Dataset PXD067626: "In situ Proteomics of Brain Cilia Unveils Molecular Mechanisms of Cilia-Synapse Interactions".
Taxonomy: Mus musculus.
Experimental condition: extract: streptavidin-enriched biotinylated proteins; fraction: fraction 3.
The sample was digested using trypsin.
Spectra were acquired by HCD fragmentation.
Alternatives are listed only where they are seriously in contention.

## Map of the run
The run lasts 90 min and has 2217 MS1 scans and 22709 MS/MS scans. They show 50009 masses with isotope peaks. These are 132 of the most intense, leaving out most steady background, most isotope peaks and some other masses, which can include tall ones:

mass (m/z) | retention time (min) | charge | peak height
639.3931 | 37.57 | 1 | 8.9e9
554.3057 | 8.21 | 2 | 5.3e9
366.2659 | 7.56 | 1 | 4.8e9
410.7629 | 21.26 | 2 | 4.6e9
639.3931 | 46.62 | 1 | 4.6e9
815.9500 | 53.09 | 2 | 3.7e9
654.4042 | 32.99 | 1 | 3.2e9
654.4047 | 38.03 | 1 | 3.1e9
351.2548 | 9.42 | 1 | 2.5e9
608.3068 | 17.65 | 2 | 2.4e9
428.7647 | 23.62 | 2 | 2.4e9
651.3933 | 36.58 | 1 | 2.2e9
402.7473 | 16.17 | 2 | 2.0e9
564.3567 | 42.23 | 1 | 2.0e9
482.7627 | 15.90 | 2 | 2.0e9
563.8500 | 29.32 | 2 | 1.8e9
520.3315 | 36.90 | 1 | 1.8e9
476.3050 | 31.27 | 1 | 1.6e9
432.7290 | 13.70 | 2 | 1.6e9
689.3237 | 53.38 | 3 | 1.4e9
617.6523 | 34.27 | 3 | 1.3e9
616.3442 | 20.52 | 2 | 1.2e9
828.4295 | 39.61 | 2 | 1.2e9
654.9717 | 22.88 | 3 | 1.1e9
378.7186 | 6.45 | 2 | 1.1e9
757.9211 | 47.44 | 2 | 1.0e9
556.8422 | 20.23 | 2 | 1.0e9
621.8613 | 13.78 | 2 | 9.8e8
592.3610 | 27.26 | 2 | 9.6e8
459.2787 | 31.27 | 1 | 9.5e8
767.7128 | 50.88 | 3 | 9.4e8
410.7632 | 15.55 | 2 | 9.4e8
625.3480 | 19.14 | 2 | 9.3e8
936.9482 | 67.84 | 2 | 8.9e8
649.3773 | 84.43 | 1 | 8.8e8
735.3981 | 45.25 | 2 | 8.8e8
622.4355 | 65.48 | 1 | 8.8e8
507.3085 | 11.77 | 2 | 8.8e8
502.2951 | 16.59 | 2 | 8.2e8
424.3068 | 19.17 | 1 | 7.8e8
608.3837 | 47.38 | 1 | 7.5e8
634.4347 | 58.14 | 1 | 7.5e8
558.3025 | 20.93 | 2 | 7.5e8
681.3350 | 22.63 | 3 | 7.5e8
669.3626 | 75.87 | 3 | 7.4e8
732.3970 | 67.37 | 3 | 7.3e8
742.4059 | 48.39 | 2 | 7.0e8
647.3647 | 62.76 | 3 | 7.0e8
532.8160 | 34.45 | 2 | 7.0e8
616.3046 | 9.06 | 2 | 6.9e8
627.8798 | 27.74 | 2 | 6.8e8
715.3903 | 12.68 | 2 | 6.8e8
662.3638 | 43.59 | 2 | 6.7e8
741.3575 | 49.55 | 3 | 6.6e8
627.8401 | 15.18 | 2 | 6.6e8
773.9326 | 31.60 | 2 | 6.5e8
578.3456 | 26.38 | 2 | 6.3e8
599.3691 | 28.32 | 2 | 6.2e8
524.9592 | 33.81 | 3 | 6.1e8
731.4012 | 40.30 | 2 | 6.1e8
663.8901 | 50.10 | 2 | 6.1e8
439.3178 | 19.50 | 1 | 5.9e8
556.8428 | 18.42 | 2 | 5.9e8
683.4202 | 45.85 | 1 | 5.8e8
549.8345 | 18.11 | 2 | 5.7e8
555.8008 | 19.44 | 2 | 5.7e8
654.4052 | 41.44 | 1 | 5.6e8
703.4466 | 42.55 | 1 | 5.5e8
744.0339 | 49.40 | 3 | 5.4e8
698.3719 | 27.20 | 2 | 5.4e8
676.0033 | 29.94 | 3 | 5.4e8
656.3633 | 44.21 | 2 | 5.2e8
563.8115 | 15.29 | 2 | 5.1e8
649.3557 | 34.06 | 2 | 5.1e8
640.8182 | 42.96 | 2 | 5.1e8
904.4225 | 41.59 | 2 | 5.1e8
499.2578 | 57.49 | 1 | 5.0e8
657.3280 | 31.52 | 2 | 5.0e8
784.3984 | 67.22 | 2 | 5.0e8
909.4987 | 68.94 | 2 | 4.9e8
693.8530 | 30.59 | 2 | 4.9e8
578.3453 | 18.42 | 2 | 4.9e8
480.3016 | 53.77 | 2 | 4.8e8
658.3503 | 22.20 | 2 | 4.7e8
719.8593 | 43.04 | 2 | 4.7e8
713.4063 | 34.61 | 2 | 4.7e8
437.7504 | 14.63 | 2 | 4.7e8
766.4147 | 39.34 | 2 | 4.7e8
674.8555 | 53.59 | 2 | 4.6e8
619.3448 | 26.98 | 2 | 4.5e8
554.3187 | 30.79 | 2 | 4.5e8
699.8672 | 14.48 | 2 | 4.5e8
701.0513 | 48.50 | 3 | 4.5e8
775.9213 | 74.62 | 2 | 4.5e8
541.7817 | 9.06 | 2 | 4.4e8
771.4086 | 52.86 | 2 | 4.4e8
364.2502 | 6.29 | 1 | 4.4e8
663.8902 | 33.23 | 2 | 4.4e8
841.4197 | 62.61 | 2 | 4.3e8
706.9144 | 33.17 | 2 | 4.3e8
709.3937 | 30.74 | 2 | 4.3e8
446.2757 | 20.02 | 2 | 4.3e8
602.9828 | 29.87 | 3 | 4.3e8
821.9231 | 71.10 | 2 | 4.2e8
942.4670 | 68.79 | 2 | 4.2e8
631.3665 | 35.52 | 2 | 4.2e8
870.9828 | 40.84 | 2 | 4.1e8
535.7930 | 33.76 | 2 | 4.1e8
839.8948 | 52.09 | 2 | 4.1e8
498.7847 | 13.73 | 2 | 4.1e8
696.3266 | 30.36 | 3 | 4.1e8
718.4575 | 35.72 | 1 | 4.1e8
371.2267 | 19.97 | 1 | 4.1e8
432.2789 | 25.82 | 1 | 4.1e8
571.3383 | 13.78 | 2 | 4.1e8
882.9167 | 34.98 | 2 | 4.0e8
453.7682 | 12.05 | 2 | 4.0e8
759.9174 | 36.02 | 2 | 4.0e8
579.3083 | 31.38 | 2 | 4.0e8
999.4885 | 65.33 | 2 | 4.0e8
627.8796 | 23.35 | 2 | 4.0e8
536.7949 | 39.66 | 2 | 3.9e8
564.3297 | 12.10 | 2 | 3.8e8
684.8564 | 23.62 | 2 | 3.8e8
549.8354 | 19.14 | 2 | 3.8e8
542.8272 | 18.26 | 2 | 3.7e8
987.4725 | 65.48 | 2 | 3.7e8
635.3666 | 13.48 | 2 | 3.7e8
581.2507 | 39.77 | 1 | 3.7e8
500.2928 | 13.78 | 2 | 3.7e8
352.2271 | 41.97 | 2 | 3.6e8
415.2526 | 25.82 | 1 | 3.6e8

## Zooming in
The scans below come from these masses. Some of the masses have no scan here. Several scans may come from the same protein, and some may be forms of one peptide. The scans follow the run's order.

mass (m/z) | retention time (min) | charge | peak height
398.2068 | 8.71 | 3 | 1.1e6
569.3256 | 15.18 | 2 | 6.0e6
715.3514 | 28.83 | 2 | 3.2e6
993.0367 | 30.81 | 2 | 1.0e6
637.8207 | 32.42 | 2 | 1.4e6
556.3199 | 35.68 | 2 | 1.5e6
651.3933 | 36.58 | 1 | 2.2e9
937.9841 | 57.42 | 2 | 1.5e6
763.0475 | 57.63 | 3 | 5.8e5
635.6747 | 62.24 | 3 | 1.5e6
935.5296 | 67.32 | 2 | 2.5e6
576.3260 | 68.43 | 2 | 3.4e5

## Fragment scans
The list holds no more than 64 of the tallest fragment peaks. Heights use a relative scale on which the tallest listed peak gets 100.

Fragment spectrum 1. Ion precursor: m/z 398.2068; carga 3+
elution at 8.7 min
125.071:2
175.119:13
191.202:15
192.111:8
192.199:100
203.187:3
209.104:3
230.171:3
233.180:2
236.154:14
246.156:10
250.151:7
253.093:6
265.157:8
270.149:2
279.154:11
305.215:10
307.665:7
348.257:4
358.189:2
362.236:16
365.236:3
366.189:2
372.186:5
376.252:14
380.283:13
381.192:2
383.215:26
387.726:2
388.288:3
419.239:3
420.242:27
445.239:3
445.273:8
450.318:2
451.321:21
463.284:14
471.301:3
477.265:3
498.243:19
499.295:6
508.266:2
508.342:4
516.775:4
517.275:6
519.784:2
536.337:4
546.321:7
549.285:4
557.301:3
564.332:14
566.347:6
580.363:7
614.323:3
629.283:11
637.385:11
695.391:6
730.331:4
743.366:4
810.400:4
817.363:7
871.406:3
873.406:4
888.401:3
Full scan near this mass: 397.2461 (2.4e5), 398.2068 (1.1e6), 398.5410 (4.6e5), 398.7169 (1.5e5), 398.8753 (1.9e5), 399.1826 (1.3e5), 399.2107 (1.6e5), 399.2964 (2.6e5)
First choice: [+304.2071]-ASTMDHAR
P(correct): 99%
Source protein: Myelin basic protein (Mbp, P04370)
Fragment ions:
175.119 → y1
192.111 → y3(2+)
246.156 → y2
305.215 → whole tag
348.257 → a1
366.189 → y3-NH3
376.252 → b1
383.215 → y3
445.273 → b2-H2O
463.284 → b2
498.243 → y4
536.337 → a3
546.321 → b3-H2O
564.332 → b3
629.283 → y5
730.331 → y6
810.400 → b5
817.363 → y7

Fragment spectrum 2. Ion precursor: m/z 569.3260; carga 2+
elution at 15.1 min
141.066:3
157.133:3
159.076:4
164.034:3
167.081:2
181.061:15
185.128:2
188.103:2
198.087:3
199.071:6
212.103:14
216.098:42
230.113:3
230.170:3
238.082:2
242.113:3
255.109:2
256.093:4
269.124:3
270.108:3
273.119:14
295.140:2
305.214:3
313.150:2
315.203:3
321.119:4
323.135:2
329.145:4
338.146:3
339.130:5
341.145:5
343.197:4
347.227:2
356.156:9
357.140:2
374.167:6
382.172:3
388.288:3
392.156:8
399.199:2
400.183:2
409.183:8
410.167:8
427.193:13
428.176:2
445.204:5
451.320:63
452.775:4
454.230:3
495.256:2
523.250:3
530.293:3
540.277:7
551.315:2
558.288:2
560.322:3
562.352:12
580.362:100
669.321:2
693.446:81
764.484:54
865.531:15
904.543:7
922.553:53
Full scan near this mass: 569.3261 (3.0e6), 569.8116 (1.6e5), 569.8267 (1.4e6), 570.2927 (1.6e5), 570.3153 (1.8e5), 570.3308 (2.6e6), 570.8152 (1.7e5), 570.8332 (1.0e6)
First choice: SQGTALEK[+304.2071]
P(correct): 99%
Source protein: Malate dehydrogenase, cytoplasmic (Mdh1, P14152)
Fragment ions:
141.066 → internal GT-H2O
157.133 → internal AL-CO
159.076 → internal GT
185.128 → internal AL
188.103 → a2
198.087 → b2-H2O
199.071 → b2-NH3
212.103 → internal GTA-H2O
216.098 → b2
230.113 → internal GTA
255.109 → b3-H2O
256.093 → b3-NH3
273.119 → b3
305.214 → whole tag
343.197 → internal GTAL
356.156 → b4-H2O
357.140 → b4-NH3
374.167 → b4
427.193 → b5-H2O
428.176 → b5-NH3
445.204 → b5
451.320 → y1
452.775 → y6-H2O(2+)
530.293 → a6
540.277 → b6-H2O
558.288 → b6
560.322 → precursor-H2O(2+)
562.352 → y2-H2O
580.362 → y2
669.321 → b7-H2O
693.446 → y3
764.484 → y4
865.531 → y5
904.543 → y6-H2O
922.553 → y6

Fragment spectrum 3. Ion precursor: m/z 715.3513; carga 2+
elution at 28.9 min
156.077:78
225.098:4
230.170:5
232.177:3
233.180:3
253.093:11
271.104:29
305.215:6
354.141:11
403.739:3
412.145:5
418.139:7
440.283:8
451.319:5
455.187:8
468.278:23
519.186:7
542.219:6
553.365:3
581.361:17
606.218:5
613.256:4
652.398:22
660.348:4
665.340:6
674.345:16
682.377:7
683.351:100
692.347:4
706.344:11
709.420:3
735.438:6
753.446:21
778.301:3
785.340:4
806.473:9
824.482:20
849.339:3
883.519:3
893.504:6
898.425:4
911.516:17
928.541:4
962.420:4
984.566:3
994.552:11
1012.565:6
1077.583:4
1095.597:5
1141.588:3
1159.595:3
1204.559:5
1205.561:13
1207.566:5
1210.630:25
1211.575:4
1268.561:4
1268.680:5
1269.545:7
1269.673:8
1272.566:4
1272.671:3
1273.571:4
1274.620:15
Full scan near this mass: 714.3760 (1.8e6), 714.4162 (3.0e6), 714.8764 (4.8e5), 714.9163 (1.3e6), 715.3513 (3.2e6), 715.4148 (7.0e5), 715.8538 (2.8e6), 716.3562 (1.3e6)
First choice: [+304.2071]-YLATASTM[+15.9949]DH
P(correct): 99%
Source protein: Myelin basic protein (Mbp, P04370)
Fragment ions:
156.077 → y1
253.093 → y2-H2O
271.104 → y2
305.215 → whole tag
354.141 → y3-CH4SO
418.139 → y3
440.283 → a1
455.187 → y4-CH4SO
468.278 → b1
519.186 → y4
542.219 → y5-CH4SO
553.365 → a2
581.361 → b2
606.218 → y5
613.256 → y6-CH4SO
652.398 → b3
683.351 → precursor-CH4SO(2+)
706.344 → precursor-H2O(2+)
735.438 → b4-H2O
753.446 → b4
778.301 → y7
785.340 → y8-CH4SO
806.473 → b5-H2O
824.482 → b5
849.339 → y8
883.519 → a6
893.504 → b6-H2O
898.425 → y9-CH4SO
911.516 → b6
962.420 → y9
984.566 → a7
994.552 → b7-H2O
1012.565 → b7
1095.597 → b8-CH4SO
1141.588 → b8-H2O
1159.595 → b8
1210.630 → b9-CH4SO
1274.620 → b9

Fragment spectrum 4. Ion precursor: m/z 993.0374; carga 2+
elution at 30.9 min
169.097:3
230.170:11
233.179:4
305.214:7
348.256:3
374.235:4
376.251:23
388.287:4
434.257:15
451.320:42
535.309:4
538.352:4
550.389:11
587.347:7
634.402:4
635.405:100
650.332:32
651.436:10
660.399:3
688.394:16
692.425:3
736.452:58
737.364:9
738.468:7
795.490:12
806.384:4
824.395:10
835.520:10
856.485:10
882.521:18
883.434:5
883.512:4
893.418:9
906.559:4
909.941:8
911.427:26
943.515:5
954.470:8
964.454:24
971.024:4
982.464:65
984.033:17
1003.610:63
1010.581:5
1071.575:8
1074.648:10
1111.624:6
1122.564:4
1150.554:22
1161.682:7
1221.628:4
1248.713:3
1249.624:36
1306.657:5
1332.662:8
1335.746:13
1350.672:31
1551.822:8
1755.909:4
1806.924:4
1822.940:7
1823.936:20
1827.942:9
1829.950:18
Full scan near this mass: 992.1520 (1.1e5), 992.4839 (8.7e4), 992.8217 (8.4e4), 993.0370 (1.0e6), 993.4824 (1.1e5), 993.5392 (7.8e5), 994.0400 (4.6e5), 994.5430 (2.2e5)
First choice: [+304.2071]-ETDSSSAPAVTPSK[+304.2071]
P(correct): 99%
Source protein: Ubiquitin carboxyl-terminal hydrolase 14 (Usp14, Q9JMA1)
Fragment ions:
169.097 → internal AP
305.214 → whole tag
434.257 → b1
451.320 → y1
535.309 → b2
538.352 → y2
635.405 → y3
650.332 → b3
736.452 → y4
737.364 → b4
806.384 → b5-H2O
824.395 → b5
835.520 → y5
883.434 → a6
893.418 → b6-H2O
906.559 → y6
911.427 → b6
954.470 → a7
964.454 → b7-H2O
982.464 → b7
984.033 → precursor-H2O(2+)
1003.610 → y7
1074.648 → y8
1122.564 → a9
1150.554 → b9
1161.682 → y9
1221.628 → a10
1248.713 → y10
1249.624 → b10
1332.662 → b11-H2O
1335.746 → y11
1350.672 → b11
1551.822 → y13

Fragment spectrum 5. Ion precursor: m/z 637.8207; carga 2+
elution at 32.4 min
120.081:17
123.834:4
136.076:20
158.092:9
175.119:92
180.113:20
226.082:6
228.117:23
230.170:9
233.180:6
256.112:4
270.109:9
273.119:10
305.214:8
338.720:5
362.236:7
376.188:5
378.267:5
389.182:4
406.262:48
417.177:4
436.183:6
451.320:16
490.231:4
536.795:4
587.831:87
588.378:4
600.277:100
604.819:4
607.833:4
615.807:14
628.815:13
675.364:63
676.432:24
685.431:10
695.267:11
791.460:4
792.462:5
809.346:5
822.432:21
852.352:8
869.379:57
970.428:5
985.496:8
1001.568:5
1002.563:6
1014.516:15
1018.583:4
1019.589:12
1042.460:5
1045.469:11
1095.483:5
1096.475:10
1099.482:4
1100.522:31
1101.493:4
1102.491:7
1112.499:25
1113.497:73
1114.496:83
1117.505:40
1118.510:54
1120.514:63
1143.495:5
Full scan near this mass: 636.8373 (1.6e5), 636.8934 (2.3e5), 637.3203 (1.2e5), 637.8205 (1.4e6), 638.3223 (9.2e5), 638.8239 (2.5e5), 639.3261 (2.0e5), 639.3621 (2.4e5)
First choice: [+304.2071]-TPGDFYDR
P(correct): 98%
Source protein: Girdin (Ccdc88a, Q5SNZ0)
Fragment ions:
120.081 → imm. F
136.076 → imm. Y
158.092 → y1-NH3
175.119 → y1
270.109 → internal PGD
273.119 → y2-NH3
305.214 → whole tag
378.267 → a1
406.262 → b1
417.177 → internal PGDF
436.183 → y3-NH3
600.277 → y4
628.815 → precursor-H2O(2+)
675.364 → b4
695.267 → internal PGDFYD
822.432 → b5
852.352 → y7-NH3
869.379 → y7
985.496 → b6
1100.522 → b7

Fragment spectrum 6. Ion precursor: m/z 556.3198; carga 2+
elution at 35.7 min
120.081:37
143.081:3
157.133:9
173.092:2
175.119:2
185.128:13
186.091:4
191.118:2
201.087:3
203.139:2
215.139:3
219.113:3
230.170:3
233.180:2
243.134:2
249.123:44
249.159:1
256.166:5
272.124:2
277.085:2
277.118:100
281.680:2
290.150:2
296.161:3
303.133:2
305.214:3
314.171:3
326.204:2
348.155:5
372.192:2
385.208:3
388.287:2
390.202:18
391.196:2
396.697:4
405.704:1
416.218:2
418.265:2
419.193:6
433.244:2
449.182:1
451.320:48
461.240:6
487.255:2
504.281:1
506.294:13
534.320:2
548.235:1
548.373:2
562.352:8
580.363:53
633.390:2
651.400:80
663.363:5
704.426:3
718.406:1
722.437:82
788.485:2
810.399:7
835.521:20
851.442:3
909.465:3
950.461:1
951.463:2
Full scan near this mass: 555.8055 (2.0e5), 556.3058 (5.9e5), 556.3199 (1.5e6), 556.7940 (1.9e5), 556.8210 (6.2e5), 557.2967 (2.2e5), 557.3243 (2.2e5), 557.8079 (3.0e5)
First choice: FEIAAEK[+304.2071]
P(correct): 98%
Source protein: Phytanoyl-CoA hydroxylase-interacting protein-like (Phyhipl, Q8BGT8)
Fragment ions:
120.081 → imm. F
143.081 → internal AA
157.133 → internal IA-CO
173.092 → internal AE-CO
185.128 → internal IA
201.087 → internal AE
215.139 → internal EI-CO
243.134 → internal EI
249.123 → a2
256.166 → internal IAA
272.124 → internal AAE
277.118 → b2
296.161 → internal EIA-H2O
305.214 → whole tag
314.171 → internal EIA
372.192 → b3-H2O
385.208 → internal EIAA
390.202 → b3
418.265 → y5(2+)
433.244 → a4
451.320 → y1
461.240 → b4
562.352 → y2-H2O
580.363 → y2
633.390 → y3-H2O
651.400 → y3
704.426 → y4-H2O
722.437 → y4
835.521 → y5

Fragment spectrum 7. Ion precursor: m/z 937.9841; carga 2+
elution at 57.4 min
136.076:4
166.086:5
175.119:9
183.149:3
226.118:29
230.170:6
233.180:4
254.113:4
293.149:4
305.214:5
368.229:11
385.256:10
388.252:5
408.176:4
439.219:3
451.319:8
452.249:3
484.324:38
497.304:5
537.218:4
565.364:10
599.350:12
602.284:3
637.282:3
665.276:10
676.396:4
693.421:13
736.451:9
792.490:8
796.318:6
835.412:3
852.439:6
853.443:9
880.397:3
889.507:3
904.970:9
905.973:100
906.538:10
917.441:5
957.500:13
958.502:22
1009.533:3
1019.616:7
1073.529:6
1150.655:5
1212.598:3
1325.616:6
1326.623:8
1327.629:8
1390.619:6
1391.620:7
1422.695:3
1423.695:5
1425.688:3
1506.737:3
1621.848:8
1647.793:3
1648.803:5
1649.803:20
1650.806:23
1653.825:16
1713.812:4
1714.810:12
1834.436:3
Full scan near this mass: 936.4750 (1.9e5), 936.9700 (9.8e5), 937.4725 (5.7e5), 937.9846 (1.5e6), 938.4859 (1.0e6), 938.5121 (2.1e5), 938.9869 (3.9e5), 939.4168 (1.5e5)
First choice: [+304.2071]-M[+15.9949]YSVDGVSDDVPIR via the M+2 peak
P(correct): 65%
Source protein: NMDA receptor synaptonuclear signaling and neuronal migration factor (Nsmf, Q99NF2), if the peptide is right
Fragment ions:
136.076 → imm. Y
175.119 → y1
305.214 → whole tag
368.229 → y3-NH3
385.256 → y3
452.249 → b1
484.324 → y4
599.350 → y5
852.439 → b5-CH4SO
853.443 → b5-CH4SO 13C
904.970 → precursor-CH4SO(2+)
957.500 → y9
958.502 → y9 13C
1325.616 → b10-CH4SO
1326.623 → b10-CH4SO 13C
1327.629 → b10-CH4SO 13C2

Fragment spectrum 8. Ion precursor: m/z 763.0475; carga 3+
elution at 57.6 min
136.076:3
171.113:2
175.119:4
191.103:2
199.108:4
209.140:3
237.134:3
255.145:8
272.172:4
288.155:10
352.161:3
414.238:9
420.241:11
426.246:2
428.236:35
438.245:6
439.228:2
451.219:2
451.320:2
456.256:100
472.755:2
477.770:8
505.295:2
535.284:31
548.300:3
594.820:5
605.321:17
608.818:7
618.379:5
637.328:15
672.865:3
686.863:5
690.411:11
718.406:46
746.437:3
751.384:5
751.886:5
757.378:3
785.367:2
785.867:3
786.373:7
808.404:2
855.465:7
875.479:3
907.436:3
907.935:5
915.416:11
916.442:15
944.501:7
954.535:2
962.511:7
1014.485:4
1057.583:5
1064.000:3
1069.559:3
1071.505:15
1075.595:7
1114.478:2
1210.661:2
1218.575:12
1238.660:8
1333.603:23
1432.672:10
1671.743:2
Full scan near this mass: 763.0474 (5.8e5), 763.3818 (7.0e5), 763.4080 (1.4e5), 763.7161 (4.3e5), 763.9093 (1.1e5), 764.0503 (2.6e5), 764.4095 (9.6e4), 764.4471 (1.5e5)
First choice: [+304.2071]-DQGLHVDFGVENTDPSPR
P(correct): 99%
Source protein: Guanine nucleotide exchange protein SMCR8 (Smcr8, Q3UMB5)
Fragment ions:
171.113 → internal GL
175.119 → y1
209.140 → internal HV-CO
237.134 → internal HV
255.145 → y2-NH3
272.172 → y2
352.161 → internal HVD
420.241 → b1
428.236 → b5(2+)
438.245 → y4-H2O
439.228 → y4-NH3
456.256 → y4
477.770 → b6(2+)
535.284 → b7(2+)
548.300 → b2
605.321 → b3
608.818 → b8(2+)
637.328 → b9(2+)
686.863 → b10(2+)
690.411 → a4
718.406 → b4
751.384 → b11(2+)
751.886 → b11(2+) 13C
757.378 → precursor-NH3(3+)
785.367 → y14(2+)
785.867 → y14(2+) 13C
786.373 → y7
808.404 → b12(2+)
855.465 → b5
907.436 → b14-H2O(2+)
907.935 → b14-NH3(2+)
915.416 → y8
916.442 → b14(2+)
954.535 → b6
1014.485 → y9
1069.559 → b7
1071.505 → y10
1218.575 → y11
1333.603 → y12
1432.672 → y13

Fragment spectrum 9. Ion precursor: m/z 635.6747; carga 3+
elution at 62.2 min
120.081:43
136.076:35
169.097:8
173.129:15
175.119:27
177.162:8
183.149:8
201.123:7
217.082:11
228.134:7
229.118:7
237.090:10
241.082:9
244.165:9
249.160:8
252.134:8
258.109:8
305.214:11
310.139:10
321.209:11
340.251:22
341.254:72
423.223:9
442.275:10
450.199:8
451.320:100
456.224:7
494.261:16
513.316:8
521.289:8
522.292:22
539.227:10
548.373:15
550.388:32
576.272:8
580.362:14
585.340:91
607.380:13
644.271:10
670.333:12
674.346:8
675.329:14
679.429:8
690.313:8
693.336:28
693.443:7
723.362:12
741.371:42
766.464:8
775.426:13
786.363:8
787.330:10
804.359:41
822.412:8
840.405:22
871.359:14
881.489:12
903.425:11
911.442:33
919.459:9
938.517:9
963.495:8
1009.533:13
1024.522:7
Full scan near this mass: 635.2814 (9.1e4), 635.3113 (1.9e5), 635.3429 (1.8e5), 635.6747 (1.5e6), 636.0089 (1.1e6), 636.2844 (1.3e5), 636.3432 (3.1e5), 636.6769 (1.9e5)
First choice: [+304.2071]-DDGTFALDSEVK[+304.2071]
P(correct): 99%
Source protein: DEP domain-containing mTOR-interacting protein (Deptor, Q570Y9)
Fragment ions:
120.081 → imm. F
305.214 → whole tag
451.320 → y1
550.388 → y2
675.329 → b4-H2O
679.429 → y3
693.336 → b4
766.464 → y4
840.405 → b5
881.489 → y5
911.442 → b6
1024.522 → b7

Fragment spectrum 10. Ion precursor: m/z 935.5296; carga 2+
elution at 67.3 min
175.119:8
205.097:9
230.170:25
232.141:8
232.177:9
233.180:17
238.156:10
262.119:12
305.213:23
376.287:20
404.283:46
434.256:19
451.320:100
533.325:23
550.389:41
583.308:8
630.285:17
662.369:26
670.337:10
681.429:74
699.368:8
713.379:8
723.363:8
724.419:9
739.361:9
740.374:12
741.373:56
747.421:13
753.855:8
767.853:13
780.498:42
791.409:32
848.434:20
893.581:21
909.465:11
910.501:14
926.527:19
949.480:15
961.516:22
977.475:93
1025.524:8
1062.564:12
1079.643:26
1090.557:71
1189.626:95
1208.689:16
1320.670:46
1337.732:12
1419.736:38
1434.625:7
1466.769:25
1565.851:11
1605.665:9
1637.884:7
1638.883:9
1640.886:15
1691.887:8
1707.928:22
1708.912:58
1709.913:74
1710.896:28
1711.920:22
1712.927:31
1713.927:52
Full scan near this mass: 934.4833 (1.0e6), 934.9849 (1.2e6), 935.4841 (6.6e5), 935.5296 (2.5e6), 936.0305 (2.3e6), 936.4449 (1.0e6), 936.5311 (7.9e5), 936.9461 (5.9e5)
First choice: [+304.2071]-VEEEGEIVMVK[+304.2071]
P(correct): 99%
Source protein: Rap guanine nucleotide exchange factor 2 (Rapgef2, Q8CHG7)
Fragment ions:
305.213 → whole tag
376.287 → a1
404.283 → b1
451.320 → y1
533.325 → b2
550.389 → y2
662.369 → b3
681.429 → y3
780.498 → y4
791.409 → b4
848.434 → b5
893.581 → y5
926.527 → precursor-H2O(2+)
949.480 → a6
977.475 → b6
1062.564 → a7
1079.643 → y7
1090.557 → b7
1189.626 → b8
1208.689 → y8
1320.670 → b9
1337.732 → y9
1419.736 → b10
1466.769 → y10

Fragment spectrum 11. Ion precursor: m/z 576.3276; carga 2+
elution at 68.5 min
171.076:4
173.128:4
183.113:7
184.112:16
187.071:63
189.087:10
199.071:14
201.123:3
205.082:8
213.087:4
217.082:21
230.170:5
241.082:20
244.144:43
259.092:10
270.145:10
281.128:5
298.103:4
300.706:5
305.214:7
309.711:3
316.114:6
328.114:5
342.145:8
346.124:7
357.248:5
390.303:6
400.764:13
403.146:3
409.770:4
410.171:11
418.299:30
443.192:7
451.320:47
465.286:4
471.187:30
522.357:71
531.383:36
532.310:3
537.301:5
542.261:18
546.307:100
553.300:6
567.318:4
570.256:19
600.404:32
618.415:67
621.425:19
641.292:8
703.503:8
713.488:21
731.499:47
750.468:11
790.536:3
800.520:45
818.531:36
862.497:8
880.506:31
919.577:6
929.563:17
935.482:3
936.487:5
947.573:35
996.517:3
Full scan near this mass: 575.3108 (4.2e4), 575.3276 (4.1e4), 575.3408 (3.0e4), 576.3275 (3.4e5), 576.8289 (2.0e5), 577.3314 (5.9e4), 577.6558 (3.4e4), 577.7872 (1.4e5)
First choice: [+304.2071]-ILSLSEEG
P(correct): 99%
Source protein: Rap guanine nucleotide exchange factor 2 (Rapgef2, Q8CHG7)
Fragment ions:
173.128 → internal LS-CO
183.113 → internal LS-H2O
187.071 → y2-H2O
189.087 → internal SE-CO
199.071 → internal SE-H2O
201.123 → internal LS
205.082 → y2
217.082 → internal SE
241.082 → internal EE-H2O
259.092 → internal EE
305.214 → whole tag
316.114 → y3-H2O
328.114 → internal SEE-H2O
346.124 → internal SEE
390.303 → a1
403.146 → y4-H2O
418.299 → b1
531.383 → b2
567.318 → precursor-H2O(2+)
600.404 → b3-H2O
618.415 → b3
703.503 → a4
713.488 → b4-H2O
731.499 → b4
790.536 → a5
800.520 → b5-H2O
818.531 → b5
919.577 → a6
929.563 → b6-H2O
947.573 → b6

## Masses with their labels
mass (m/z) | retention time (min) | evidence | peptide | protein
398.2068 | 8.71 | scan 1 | [+304.2071]-ASTMDHAR | Mbp
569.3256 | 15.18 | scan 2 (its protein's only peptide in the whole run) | SQGTALEK[+304.2071] | Mdh1 (rests on one peptide)
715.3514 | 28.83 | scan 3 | [+304.2071]-YLATASTM[+15.9949]DH | Mbp
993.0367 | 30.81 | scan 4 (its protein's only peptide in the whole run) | [+304.2071]-ETDSSSAPAVTPSK[+304.2071] | Usp14 (rests on one peptide)
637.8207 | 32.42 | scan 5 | [+304.2071]-TPGDFYDR | Ccdc88a
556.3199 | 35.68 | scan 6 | FEIAAEK[+304.2071] | Phyhipl
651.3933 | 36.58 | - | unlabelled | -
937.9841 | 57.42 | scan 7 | [+304.2071]-M[+15.9949]YSVDGVSDDVPIR via the M+2 peak (uncertain) | Nsmf, if the peptide is right
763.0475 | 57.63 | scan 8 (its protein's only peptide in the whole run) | [+304.2071]-DQGLHVDFGVENTDPSPR | Smcr8 (rests on one peptide)
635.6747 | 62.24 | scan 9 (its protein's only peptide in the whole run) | [+304.2071]-DDGTFALDSEVK[+304.2071] | Deptor (rests on one peptide)
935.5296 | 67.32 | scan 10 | [+304.2071]-VEEEGEIVMVK[+304.2071] | Rapgef2
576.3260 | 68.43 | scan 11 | [+304.2071]-ILSLSEEG | Rapgef2

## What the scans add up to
- Scans 1 and 3: 2 peptides of Myelin basic protein (Mbp, P04370). These scans cover residues 146-157 of its 250 residues.
- Scans 10 and 11: 2 peptides of Rap guanine nucleotide exchange factor 2 (Rapgef2, Q8CHG7). These scans cover residues 245-255 and 1086-1093 of its 1496 residues.